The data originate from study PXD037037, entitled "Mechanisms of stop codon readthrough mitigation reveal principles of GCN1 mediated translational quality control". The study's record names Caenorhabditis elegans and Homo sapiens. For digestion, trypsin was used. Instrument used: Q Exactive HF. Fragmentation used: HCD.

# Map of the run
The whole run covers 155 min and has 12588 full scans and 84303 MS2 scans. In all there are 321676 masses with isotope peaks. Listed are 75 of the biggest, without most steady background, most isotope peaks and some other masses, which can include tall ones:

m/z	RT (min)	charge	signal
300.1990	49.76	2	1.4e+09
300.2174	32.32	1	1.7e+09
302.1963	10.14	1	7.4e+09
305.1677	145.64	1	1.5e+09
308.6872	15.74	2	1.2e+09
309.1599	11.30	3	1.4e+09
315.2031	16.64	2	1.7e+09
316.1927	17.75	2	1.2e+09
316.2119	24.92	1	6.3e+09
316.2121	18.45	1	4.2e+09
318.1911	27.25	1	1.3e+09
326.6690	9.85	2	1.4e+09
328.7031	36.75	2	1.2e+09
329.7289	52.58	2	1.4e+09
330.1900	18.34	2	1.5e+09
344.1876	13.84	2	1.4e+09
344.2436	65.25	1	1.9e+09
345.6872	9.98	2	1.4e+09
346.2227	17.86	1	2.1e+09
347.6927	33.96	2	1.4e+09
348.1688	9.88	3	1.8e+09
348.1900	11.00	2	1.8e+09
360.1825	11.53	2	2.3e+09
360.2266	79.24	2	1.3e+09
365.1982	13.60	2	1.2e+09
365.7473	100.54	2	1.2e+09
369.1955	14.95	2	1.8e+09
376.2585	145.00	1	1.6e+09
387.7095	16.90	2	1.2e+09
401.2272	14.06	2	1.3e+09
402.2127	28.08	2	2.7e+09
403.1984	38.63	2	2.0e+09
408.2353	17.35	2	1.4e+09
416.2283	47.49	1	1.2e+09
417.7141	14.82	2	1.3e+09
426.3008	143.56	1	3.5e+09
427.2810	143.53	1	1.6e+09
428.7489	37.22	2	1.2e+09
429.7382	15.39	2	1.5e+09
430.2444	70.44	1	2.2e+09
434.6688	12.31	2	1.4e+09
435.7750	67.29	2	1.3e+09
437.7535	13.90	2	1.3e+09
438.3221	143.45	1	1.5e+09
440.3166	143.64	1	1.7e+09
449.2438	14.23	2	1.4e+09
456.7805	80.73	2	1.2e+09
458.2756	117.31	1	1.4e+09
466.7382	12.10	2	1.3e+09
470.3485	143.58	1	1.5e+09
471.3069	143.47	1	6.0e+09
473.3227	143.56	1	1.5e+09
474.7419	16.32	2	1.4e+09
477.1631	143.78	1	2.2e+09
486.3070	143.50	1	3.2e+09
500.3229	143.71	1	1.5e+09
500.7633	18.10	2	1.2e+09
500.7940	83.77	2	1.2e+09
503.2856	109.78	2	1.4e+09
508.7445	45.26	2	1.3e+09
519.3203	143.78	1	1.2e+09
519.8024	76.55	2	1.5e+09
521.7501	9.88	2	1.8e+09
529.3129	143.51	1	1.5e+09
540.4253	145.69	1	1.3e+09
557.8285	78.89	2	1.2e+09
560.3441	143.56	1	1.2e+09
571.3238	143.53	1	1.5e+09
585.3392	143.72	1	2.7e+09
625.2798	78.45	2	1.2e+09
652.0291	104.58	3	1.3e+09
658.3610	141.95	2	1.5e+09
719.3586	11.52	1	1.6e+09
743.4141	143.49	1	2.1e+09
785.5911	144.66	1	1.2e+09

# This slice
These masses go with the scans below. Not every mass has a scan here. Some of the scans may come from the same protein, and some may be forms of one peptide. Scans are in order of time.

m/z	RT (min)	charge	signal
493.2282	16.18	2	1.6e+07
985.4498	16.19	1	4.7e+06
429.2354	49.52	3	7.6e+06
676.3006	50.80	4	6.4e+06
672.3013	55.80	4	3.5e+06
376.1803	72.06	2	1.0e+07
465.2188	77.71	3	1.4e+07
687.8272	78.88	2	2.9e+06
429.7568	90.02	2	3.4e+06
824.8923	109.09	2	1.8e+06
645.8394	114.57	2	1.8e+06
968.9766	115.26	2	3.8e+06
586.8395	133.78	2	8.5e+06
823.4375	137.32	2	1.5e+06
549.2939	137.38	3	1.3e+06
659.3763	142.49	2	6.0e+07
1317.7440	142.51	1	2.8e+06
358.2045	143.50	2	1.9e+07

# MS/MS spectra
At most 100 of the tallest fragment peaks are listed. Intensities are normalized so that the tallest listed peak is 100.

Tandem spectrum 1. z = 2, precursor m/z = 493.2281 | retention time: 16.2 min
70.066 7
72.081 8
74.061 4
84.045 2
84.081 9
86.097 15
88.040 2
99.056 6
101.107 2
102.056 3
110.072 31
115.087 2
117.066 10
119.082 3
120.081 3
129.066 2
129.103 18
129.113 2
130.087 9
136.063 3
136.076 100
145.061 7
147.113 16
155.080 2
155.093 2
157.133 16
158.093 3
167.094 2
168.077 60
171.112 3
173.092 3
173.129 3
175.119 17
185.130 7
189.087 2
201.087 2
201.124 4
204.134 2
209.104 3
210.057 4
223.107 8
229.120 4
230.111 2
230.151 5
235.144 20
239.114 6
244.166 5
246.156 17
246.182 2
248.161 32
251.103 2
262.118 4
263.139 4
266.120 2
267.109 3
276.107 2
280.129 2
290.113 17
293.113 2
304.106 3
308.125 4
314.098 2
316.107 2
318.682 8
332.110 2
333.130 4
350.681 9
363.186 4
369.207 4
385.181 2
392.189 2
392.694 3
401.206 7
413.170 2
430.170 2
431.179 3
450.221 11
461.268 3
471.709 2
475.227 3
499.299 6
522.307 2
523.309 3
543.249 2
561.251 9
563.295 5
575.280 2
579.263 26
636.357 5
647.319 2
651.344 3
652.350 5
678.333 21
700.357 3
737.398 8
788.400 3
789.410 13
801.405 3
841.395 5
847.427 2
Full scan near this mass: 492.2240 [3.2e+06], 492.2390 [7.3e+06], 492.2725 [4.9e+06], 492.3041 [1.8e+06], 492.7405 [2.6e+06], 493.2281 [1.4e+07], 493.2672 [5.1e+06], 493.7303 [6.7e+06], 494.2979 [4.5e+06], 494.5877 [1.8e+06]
Top candidate: GSYVESDTK
Chance of being right: 99%
Fragment annotation: 136.076 imm Y; 248.161 y2; 579.263 y5; 678.333 y6; 129.103 y1-H2O; 290.113 b3-H2O; 147.113 y1; 450.221 y4; 117.066 a2; 84.081 imm K-NH3; 561.251 y5-H2O; 130.087 y1-NH3; 72.081 imm V; 145.061 b2; 230.151 y2-H2O; 841.395 y7; 74.061 imm T; 308.125 b3; 363.186 y3; 102.056 imm E; 431.179 int. VESD; 84.045 imm E-H2O; 332.110 int. ESD; 280.129 a3; 314.098 int. ESD-H2O; 88.040 imm D; 101.107 imm K

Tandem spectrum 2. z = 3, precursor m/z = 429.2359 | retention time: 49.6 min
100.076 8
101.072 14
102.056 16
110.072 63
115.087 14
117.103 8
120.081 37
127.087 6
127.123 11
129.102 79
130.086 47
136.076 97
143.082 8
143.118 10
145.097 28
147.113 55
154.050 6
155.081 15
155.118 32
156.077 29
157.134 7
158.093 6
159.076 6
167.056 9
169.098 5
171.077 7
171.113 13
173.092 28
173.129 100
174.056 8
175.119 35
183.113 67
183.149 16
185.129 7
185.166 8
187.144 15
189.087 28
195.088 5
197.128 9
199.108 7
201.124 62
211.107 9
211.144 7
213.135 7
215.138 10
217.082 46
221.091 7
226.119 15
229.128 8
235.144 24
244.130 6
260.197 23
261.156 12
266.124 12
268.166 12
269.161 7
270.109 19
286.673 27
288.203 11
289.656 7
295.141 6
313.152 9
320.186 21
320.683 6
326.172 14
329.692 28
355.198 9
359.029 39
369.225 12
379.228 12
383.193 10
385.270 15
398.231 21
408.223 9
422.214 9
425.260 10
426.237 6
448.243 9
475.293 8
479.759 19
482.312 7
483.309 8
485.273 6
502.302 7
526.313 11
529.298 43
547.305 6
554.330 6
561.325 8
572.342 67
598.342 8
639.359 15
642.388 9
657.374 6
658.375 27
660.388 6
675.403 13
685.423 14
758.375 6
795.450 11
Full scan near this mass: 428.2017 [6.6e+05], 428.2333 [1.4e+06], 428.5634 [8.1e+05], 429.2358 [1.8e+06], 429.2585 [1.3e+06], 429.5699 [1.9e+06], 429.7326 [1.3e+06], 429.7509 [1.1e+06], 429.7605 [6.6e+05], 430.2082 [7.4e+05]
Top candidate: EVVYGVHQLNK
Chance of being right: 99%
Fragment annotation: 136.076 imm Y; 129.102 y1-H2O; 110.072 imm H; 201.124 a2; 147.113 y1; 130.086 y1-NH3; 529.298 y9 2+; 320.186 y5 2+; 398.231 y7 2+; 479.759 y8 2+; 102.056 a1; 639.359 y5; 101.072 imm Q; 261.156 y2; 795.450 y7; 422.214 int. GVHQ; 211.107 b2-H2O; 502.302 y4; 485.273 y4-NH3; 244.130 y2-NH3

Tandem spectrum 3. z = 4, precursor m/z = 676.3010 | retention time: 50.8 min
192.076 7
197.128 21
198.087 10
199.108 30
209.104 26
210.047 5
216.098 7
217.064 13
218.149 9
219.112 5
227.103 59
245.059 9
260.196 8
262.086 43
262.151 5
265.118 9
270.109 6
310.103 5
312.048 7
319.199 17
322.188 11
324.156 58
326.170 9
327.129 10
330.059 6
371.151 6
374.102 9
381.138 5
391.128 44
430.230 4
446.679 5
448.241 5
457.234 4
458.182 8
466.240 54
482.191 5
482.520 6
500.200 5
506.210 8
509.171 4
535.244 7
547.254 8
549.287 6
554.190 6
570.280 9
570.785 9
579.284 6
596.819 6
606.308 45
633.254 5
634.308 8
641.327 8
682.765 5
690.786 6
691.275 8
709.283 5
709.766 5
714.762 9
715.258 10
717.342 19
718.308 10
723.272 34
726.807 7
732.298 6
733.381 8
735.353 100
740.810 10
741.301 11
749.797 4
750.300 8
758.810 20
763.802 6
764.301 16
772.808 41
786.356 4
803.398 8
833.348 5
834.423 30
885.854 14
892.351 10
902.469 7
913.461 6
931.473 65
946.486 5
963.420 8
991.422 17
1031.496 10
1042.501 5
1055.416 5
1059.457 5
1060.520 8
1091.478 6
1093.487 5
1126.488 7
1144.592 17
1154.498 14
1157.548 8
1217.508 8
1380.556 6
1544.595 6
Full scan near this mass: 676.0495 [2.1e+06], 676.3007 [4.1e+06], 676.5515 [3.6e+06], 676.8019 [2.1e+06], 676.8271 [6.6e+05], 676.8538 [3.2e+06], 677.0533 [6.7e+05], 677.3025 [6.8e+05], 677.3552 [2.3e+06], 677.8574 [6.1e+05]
Top candidate: M[Oxidation]NEYGTSGEHEHGVPEPVEGTETAK as its M+1 isotope
Chance of being right: 99%
Fragment annotation: 735.353 y7; 931.473 y9; 227.103 int. PE; 324.156 int. PEP; 466.240 y9 2+; 606.308 y6; 391.128 b3; 262.086 b2; 772.808 b14 2+; 723.272 b13 2+; 199.108 int. PE-CO; 834.423 y8; 197.128 int. VP; 717.342 y7-H2O; 319.199 y3; 764.301 b14-NH3 2+; 885.854 b16 2+; 718.308 b20 3+; 327.129 b3-CH4SO; 198.087 b2-CH4SO; 715.258 b13-NH3 2+ isotope; 326.170 int. VPE; 218.149 y2; 570.785 y11-H2O 2+ isotope; 714.762 b13-NH3 2+; 374.102 b3-NH3; 570.280 y11-H2O 2+; 245.059 b2-NH3; 1060.520 y10; 549.287 y5; 554.190 b4; 913.461 y9-H2O; 579.284 y11 2+; 482.520 b13 3+; 763.802 b14-H2O 2+; 1544.595 b14; 448.241 y4; 1042.501 y10-H2O; 430.230 y4-H2O; 457.234 y9-H2O 2+

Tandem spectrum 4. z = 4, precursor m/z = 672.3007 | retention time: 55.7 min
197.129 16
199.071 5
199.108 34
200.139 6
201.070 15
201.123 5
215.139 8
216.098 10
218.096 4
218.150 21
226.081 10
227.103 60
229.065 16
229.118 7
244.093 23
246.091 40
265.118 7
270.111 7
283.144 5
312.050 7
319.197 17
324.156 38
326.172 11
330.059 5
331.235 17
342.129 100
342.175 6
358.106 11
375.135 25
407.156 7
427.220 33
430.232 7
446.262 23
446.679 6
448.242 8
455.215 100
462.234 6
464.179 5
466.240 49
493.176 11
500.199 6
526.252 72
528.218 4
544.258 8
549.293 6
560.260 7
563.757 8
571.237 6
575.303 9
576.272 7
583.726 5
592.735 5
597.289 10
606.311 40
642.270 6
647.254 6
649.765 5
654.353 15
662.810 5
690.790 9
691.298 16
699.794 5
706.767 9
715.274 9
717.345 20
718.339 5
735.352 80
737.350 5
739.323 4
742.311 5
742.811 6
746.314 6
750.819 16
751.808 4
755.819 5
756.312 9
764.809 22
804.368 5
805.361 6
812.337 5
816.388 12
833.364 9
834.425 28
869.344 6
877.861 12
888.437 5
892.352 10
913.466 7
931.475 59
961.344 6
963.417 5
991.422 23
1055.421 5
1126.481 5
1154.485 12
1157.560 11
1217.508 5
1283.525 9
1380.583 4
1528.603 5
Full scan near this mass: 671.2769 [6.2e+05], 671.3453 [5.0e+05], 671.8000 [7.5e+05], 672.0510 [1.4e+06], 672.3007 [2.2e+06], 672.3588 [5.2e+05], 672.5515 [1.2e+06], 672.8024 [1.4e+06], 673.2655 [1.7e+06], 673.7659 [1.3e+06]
Top candidate: MNEYGTSGEHEHGVPEPVEGTETAK as its M+1 isotope
Chance of being right: 99%
Fragment annotation: 455.215 int. EPVE; 735.352 y7; 931.475 y9; 466.240 y9 2+; 246.091 b2; 606.311 y6; 324.156 int. PEP; 834.425 y8; 375.135 b3; 764.809 b14 2+; 218.150 y2; 717.345 y7-H2O; 319.197 y3; 229.065 b2-NH3; 877.861 b16 2+; 1157.560 y11; 326.172 int. VPE; 358.106 b3-NH3; 706.767 b13-NH3 2+; 715.274 b13 2+; 448.242 y4; 913.466 y9-H2O; 430.232 y4-H2O; 407.156 int. NEY; 549.293 y5; 869.344 b16-NH3 2+; 200.139 y2-H2O; 464.179 int. NEYG; 201.123 y2-NH3; 1528.603 b14; 218.096 a2

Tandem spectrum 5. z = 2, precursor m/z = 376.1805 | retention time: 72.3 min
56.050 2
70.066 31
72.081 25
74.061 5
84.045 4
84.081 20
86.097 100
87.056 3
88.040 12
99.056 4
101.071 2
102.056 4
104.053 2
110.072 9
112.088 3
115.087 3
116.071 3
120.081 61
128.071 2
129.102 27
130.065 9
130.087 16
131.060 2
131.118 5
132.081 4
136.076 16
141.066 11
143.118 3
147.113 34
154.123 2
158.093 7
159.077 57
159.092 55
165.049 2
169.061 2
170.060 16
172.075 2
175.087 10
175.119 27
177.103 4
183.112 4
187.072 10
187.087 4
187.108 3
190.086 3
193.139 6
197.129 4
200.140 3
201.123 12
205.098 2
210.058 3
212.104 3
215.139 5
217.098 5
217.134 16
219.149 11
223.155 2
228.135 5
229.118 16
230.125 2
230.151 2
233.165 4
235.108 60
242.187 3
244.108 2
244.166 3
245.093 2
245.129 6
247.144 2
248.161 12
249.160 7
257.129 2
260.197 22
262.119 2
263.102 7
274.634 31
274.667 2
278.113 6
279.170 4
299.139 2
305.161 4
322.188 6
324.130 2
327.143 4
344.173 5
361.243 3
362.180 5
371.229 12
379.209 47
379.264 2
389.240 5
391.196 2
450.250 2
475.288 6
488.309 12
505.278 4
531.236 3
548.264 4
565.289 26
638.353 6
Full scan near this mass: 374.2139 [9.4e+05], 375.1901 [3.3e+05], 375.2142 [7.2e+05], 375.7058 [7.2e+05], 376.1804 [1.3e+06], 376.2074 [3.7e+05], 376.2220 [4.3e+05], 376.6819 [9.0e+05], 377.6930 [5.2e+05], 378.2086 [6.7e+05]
Top candidate: none found

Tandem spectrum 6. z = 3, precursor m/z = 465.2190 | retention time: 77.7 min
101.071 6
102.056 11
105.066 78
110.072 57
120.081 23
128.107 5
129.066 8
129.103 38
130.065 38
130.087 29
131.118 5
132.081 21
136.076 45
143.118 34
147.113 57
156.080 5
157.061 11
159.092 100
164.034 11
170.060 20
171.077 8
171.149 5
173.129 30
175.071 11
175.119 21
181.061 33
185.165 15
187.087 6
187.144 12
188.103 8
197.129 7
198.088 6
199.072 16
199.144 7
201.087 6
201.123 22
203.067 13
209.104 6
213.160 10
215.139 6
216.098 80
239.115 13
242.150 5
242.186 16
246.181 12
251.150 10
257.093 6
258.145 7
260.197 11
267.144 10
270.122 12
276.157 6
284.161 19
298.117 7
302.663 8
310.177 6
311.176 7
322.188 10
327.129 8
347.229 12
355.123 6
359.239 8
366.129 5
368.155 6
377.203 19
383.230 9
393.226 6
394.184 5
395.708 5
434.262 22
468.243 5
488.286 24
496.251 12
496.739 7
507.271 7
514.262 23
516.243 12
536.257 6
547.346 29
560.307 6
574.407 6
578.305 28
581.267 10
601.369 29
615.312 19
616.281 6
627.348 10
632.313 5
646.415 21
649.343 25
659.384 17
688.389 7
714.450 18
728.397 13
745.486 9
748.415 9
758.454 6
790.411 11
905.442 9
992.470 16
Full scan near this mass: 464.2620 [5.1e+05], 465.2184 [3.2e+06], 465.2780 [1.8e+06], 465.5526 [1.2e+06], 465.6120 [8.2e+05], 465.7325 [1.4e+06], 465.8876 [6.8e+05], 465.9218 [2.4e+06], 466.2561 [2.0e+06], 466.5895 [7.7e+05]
Top candidate: SQWSDYLHTEK
Chance of being right: 99%
Fragment annotation: 159.092 imm W; 216.098 b2; 110.072 imm H; 147.113 y1; 136.076 imm Y; 129.103 y1-H2O; 130.087 y1-NH3; 514.262 y4; 377.203 y3; 992.470 y8; 199.072 b2-NH3; 496.251 y4-H2O; 790.411 y6; 102.056 imm E; 627.348 y5; 581.267 y9-NH3 2+; 905.442 y7; 188.103 a2; 258.145 y2-H2O; 496.739 y8 2+; 198.088 b2-H2O; 368.155 int. HTE; 276.157 y2; 101.071 imm Q; 395.708 y6 2+; 366.129 int. SDY
Likely co-fragmented peptide: LAHANAAVVLSTVK/3 at m/z 465.28, with 246.181 y2; 322.188 b3; 347.229 y3; 393.226 b4; 434.262 y4; 507.271 b5; 547.346 y5; 578.305 b6; 646.415 y6; 649.343 b7; 745.486 y7; 748.415 b8

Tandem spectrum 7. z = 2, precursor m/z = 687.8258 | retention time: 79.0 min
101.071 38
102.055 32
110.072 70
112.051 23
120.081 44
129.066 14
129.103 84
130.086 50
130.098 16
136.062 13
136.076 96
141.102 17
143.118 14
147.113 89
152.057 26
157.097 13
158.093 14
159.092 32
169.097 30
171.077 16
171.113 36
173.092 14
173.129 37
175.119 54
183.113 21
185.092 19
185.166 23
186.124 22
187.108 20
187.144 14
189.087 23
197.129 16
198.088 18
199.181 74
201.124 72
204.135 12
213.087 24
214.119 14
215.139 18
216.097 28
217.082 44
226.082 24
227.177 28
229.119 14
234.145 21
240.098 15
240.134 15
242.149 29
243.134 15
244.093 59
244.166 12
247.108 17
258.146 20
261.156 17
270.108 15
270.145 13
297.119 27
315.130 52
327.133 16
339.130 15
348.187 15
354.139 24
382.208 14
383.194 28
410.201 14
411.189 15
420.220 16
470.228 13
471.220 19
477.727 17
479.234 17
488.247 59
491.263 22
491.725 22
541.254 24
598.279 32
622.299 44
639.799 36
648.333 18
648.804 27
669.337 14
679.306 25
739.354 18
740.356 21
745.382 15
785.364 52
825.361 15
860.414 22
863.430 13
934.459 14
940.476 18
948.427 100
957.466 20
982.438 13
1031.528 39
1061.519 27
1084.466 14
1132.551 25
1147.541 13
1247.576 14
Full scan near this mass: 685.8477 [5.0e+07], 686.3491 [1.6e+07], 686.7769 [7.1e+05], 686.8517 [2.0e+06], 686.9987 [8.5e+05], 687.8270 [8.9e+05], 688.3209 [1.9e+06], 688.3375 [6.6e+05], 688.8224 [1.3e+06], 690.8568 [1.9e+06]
Top candidate: unknown
A peptide near this m/z would explain some peaks: QDAIYYMAGTSR/2 at m/z 688.32, with 175.119 y1; 244.093 b2; 315.130 b3; 420.220 y4; 622.299 y6; 785.364 y7; 948.427 y8; 1132.551 y10; 1247.576 y11

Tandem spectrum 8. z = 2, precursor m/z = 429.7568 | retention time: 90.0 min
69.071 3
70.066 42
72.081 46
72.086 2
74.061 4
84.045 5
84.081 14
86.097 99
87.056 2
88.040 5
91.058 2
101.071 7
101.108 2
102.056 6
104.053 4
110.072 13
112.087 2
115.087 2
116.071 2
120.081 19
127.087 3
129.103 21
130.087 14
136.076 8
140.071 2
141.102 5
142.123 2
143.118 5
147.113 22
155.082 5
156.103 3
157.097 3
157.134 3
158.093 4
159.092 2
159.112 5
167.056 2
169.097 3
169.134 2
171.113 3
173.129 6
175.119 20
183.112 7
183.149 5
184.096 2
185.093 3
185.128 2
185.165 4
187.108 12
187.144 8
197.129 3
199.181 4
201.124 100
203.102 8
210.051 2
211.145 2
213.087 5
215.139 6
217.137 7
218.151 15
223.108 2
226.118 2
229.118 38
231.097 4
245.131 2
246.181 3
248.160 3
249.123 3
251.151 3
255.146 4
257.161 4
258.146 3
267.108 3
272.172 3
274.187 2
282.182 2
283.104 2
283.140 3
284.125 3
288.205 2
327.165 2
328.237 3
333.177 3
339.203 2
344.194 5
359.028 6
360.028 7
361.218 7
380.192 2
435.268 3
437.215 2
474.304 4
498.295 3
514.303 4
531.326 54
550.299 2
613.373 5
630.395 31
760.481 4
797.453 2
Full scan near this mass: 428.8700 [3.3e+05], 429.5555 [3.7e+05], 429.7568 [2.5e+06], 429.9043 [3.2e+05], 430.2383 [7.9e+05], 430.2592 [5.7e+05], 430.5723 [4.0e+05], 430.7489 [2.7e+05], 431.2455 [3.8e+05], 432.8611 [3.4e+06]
Top candidate: DLVGLSVR
Chance of being right: 99%
Fragment annotation: 201.124 a2; 86.097 imm L/I; 531.326 y5; 72.081 imm V; 229.118 b2; 630.395 y6; 129.103 int. VG-CO; 175.119 y1; 187.108 int. SV; 361.218 y3; 344.194 y3-NH3; 613.373 y6-NH3; 88.040 a1; 159.112 int. SV-CO; 143.118 int. GL-CO; 257.161 y2-NH3; 474.304 y4; 514.303 y5-NH3; 158.093 y1-NH3; 171.113 int. GL; 157.097 int. VG; 258.146 int. GLS; 498.295 b5; 169.097 int. SV-H2O; 112.087 imm R-NH3; 274.187 y2

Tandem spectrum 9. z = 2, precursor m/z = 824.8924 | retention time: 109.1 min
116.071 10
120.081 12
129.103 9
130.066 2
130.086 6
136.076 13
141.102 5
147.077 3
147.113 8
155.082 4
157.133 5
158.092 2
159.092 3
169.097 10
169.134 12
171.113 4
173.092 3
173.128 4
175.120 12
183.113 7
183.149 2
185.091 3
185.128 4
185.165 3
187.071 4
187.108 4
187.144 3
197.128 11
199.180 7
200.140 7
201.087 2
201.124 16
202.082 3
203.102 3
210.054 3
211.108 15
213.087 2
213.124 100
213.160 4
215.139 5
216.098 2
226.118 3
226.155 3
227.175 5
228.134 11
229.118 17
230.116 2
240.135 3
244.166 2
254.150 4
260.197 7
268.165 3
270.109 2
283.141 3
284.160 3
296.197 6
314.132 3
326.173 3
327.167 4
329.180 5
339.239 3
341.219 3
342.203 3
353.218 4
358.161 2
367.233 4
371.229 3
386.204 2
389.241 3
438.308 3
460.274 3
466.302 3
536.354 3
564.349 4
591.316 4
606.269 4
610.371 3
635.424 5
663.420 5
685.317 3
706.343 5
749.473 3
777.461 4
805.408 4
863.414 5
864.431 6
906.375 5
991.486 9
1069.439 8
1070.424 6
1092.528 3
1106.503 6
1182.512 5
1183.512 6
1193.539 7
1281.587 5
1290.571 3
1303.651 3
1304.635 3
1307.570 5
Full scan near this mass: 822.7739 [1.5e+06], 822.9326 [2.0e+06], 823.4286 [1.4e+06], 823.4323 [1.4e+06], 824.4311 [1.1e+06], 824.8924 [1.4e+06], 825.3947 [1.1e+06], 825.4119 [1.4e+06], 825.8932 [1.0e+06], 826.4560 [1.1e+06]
Top candidate: IDLNSDGEVDMAEIK
Chance of being right: 99%
Fragment annotation: 229.118 b2; 201.124 a2; 211.108 b2-H2O; 129.103 y1-H2O; 991.486 y9; 147.113 y1; 1193.539 y11; 260.197 y2; 130.086 y1-NH3; 1106.503 y10; 706.343 y6; 1307.570 y12; 591.316 y5; 805.408 y7; 460.274 y4; 389.241 y3; 371.229 y3-H2O; 1290.571 y12-NH3; 342.203 b3

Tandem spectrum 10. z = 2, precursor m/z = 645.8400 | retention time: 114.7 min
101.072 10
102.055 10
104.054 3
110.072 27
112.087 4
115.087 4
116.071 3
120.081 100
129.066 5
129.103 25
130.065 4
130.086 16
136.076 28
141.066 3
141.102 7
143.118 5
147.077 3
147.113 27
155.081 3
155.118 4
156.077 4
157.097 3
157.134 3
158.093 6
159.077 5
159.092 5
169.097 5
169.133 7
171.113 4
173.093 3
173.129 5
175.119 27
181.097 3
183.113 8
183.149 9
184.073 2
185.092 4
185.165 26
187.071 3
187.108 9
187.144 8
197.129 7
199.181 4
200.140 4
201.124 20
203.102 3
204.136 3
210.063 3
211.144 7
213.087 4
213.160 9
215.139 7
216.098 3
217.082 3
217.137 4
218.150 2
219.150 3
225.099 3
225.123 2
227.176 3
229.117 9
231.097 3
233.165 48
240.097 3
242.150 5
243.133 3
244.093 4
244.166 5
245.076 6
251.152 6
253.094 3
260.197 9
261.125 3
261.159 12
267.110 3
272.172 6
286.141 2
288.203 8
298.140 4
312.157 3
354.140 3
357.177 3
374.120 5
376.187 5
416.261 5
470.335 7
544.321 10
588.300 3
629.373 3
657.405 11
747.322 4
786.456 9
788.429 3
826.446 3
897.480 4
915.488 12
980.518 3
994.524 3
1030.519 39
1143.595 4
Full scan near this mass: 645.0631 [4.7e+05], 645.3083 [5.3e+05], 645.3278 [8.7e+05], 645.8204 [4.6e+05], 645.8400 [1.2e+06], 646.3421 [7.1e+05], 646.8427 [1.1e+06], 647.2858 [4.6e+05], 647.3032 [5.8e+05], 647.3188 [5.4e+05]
Top candidate: FLDEELQQLR
Chance of being right: 99%
Fragment annotation: 120.081 imm F; 233.165 a2; 1030.519 y8; 175.119 y1; 261.159 b2; 915.488 y7; 657.405 y5; 101.072 imm Q; 544.321 y4; 102.055 imm E; 288.203 y2; 158.093 y1-NH3; 376.187 b3; 416.261 y3; 374.120 int. DEE; 1143.595 y9; 897.480 y7-H2O; 112.087 imm R-NH3

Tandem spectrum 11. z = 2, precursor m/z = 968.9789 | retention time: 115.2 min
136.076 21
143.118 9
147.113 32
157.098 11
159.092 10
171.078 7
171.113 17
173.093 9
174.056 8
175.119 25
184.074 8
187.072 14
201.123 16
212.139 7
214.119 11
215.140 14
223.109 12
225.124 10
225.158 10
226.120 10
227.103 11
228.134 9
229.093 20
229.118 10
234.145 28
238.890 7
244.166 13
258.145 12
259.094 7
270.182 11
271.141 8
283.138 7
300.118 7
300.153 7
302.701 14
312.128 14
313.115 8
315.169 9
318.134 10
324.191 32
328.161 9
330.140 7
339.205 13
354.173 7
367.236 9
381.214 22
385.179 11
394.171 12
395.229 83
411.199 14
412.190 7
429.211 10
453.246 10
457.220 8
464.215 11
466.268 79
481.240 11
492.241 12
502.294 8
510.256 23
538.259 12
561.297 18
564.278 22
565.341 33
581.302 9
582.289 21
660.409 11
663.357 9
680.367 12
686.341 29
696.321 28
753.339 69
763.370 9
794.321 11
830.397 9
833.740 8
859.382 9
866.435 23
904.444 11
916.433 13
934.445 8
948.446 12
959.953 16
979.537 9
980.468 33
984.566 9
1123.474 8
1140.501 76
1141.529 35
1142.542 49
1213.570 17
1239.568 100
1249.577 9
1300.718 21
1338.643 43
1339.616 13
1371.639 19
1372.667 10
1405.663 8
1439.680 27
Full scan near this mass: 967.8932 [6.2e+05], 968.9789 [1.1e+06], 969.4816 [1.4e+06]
Top candidate: LGVNNTVVC[Carbamidomethyl]NLGGEEFSK
Chance of being right: 99%
Fragment annotation: 1239.568 y11; 1140.501 y10; 753.339 y7; 1338.643 y12; 980.468 y9; 147.113 y1; 234.145 y2; 696.321 y6; 1439.680 y13; 510.256 y4; 866.435 y8; 381.214 y3; 582.289 b6-NH3; 171.113 b2; 312.128 int. NNT-H2O; 680.367 b7-H2O; 492.241 y4-H2O; 270.182 b3; 481.240 b5-NH3; 429.211 int. VNNT; 143.118 a2; 328.161 int. VNN; 581.302 b6-H2O; 315.169 int. NTV; 228.134 int. LGG; 1123.474 y10-NH3; 271.141 int. GVN; 330.140 int. NNT

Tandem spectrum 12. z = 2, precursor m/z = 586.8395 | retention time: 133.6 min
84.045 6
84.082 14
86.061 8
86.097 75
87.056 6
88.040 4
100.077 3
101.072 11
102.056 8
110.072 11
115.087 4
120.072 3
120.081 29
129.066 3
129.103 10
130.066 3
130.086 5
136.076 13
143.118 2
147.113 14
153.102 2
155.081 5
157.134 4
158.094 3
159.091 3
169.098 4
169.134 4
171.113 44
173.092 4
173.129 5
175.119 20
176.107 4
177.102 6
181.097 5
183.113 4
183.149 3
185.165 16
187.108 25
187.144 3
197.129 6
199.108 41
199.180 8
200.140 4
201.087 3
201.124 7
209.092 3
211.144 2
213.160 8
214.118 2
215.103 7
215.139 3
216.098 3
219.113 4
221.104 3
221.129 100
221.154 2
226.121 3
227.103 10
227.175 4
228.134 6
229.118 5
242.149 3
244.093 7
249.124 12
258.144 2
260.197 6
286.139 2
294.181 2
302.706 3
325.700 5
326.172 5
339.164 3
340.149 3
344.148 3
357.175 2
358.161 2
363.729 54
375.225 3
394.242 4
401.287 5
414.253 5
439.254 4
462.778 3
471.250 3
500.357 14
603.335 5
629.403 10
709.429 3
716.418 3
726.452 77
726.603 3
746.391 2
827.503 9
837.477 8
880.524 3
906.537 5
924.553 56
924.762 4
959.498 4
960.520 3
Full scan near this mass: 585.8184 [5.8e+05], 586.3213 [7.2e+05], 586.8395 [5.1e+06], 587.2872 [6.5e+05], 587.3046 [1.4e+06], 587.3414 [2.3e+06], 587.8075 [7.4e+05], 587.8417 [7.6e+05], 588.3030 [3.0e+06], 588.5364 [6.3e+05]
Top candidate: TFPTPEVLLR
Chance of being right: 99%
Fragment annotation: 221.129 a2; 726.452 y6; 86.097 imm L/I; 924.553 y8; 363.729 y6 2+; 171.113 int. PT-CO; 199.108 int. PT; 120.081 imm F; 175.119 y1; 185.165 int. VL-CO; 500.357 y4; 249.124 b2; 227.103 int. PE; 629.403 y5; 827.503 y7; 199.180 int. LL-CO; 213.160 int. VL; 102.056 imm E; 201.124 int. EV-CO; 84.045 imm E-H2O; 906.537 y8-H2O; 326.172 int. PEV; 414.253 y7 2+; 229.118 int. EV; 401.287 y3; 181.097 int. PT-H2O; 439.254 int. PEVL; 227.175 int. LL; 462.778 y8 2+; 709.429 y6-NH3; 158.094 y1-NH3; 209.092 int. PE-H2O

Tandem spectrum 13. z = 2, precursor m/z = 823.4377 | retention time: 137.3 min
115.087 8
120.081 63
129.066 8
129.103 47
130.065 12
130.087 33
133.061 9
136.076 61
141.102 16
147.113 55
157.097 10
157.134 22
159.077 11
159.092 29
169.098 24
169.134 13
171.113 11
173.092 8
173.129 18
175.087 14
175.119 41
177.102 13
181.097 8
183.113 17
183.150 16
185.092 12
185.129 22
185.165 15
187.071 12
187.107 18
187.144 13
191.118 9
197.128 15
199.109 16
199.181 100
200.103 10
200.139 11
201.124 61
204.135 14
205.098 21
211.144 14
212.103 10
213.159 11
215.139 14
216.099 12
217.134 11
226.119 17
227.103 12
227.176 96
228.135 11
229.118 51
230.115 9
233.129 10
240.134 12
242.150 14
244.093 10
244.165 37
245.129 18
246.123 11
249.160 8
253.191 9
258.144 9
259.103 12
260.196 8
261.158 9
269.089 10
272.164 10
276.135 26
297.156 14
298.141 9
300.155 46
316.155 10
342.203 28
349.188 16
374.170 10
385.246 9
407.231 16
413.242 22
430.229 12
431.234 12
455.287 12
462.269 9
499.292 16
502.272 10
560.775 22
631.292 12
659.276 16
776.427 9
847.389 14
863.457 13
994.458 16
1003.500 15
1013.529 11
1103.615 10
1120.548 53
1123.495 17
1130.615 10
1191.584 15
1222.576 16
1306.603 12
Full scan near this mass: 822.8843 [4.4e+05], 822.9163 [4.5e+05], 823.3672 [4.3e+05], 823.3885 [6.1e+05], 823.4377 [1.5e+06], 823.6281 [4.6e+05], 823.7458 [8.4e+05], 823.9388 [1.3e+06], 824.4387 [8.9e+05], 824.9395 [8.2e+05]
Top candidate: ILLDAPC[Carbamidomethyl]SGTGVIW[Oxidation]K
Chance of being right: 90%
Fragment annotation: 199.181 a2; 227.176 b2; 147.113 y1; 1120.548 y10; 129.103 y1-H2O; 300.155 int. LDA; 130.087 y1-NH3; 159.092 imm W; 342.203 int. LLD; 560.775 y10 2+; 413.242 int. LLDA; 349.188 y2; 1191.584 y11; 863.457 y8; 240.134 int. TGV-H2O; 1306.603 y12; 216.099 int. GTG; 455.287 b4; 462.269 y3; 776.427 y7; 258.144 int. TGV

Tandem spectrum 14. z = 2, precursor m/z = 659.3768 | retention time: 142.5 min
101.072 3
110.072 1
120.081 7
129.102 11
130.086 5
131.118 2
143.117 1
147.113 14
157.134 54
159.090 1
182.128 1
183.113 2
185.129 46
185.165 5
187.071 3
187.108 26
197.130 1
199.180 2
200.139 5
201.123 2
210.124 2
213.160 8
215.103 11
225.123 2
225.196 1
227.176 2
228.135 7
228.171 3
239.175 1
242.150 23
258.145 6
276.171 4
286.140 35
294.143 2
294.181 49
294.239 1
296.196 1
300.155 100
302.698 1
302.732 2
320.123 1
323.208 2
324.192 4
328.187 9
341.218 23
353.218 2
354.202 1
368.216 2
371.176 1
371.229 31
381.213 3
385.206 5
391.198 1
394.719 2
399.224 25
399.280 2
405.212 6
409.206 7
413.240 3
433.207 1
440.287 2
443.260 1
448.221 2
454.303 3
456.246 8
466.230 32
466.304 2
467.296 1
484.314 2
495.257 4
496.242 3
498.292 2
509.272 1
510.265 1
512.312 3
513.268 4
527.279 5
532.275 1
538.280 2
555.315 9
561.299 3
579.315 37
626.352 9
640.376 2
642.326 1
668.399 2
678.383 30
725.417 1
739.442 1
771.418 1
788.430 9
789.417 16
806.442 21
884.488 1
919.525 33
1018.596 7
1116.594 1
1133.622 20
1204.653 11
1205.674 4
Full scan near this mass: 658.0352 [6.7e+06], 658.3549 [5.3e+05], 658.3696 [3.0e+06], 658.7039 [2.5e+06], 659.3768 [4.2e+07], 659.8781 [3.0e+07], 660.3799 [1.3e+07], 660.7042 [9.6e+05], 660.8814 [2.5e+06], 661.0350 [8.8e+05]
Top candidate: IADVIQVLGDFK
Chance of being right: 99%
Fragment annotation: 300.155 b3; 157.134 a2; 294.181 y2; 185.129 b2; 579.315 y5; 286.140 int. ADV; 919.525 y8; 466.230 y4; 371.229 a4; 678.383 y6; 187.108 int. DV-CO; 399.224 b4; 242.150 int. IQ; 341.218 int. VIQ; 806.442 y7; 1133.622 y10; 789.417 y7-NH3; 147.113 y1; 215.103 int. DV; 129.102 y1-H2O; 1204.653 y11; 328.187 int. DVI; 788.430 y7-H2O; 456.246 int. DVIQ; 213.160 int. VI; 1018.596 y9; 409.206 y3; 228.135 int. QV; 120.081 imm F; 185.165 int. VI-CO; 130.086 y1-NH3; 385.206 int. VLGD; 200.139 int. QV-CO; 276.171 y2-H2O; 101.072 imm Q; 187.071 int. AD; 454.303 int. IQVL; 561.299 y5-H2O; 381.213 b4-H2O; 512.312 b5; 440.287 int. VIQV; 484.314 a5; 394.719 y7-H2O 2+; 448.221 y4-H2O; 1116.594 y10-NH3; 391.198 y3-H2O; 739.442 b7; 433.207 int. LGDF; 320.123 int. GDF

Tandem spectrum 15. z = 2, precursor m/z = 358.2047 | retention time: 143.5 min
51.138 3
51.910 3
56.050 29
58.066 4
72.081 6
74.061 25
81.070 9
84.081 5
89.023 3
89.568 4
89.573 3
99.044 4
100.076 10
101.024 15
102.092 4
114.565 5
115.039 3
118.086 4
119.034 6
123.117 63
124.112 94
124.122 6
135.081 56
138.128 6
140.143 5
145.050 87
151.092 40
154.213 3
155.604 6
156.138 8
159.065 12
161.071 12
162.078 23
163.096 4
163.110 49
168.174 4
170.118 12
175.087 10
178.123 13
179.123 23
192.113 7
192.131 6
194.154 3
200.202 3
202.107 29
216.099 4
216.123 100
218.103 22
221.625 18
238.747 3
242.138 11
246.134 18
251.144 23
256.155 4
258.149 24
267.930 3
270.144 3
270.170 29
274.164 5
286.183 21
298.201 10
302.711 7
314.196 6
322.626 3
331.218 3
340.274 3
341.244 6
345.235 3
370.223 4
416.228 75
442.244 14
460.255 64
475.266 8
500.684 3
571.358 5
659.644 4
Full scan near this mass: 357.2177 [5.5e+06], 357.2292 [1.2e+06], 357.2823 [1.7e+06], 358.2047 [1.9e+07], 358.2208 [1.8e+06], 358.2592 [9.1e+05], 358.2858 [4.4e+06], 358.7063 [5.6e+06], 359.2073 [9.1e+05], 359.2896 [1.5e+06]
Top candidate: no peptide assigned

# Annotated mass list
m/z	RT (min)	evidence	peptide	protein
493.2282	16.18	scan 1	GSYVESDTK	C36B7.6
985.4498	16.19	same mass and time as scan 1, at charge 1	GSYVESDTK	C36B7.6
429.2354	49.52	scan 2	EVVYGVHQLNK	C36B7.6
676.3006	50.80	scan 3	M[Oxidation]NEYGTSGEHEHGVPEPVEGTETAK as its M+1 isotope	C36B7.6
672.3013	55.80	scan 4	MNEYGTSGEHEHGVPEPVEGTETAK as its M+1 isotope	C36B7.6
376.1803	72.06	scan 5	unlabelled	-
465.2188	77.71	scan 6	SQWSDYLHTEK	C36B7.6
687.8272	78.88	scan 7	unlabelled	-
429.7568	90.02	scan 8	DLVGLSVR	C36B7.6
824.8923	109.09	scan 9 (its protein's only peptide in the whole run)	IDLNSDGEVDMAEIK	F17E5.2 (rests on one peptide)
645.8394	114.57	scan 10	FLDEELQQLR	Y54E10A.11
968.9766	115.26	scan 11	LGVNNTVVC[Carbamidomethyl]NLGGEEFSK	nsun-1
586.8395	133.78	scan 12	TFPTPEVLLR	C36B7.6
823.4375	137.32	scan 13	ILLDAPC[Carbamidomethyl]SGTGVIW[Oxidation]K	nsun-1
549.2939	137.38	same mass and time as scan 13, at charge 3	ILLDAPC[Carbamidomethyl]SGTGVIW[Oxidation]K	nsun-1
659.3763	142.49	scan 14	IADVIQVLGDFK	nsun-1
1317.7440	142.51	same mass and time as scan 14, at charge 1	IADVIQVLGDFK	nsun-1
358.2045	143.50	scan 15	unlabelled	-

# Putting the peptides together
- Scans 1, 2, 3, 4, 6, 8 and 12: 6 peptides of Cleft lip and palate transmembrane protein 1 homolog (C36B7.6, Q966P8). These scans cover residues 127-136, 164-174, 299-309, 357-364, 431-439 and 565-589 of its 602 residues.
- Scans 11, 13 and 14: 3 peptides of 26S rRNA (cytosine-C(5))-methyltransferase nsun-1 (nsun-1, Q9TYV5). These scans cover residues 163-174, 353-370 and 379-393 of its 664 residues.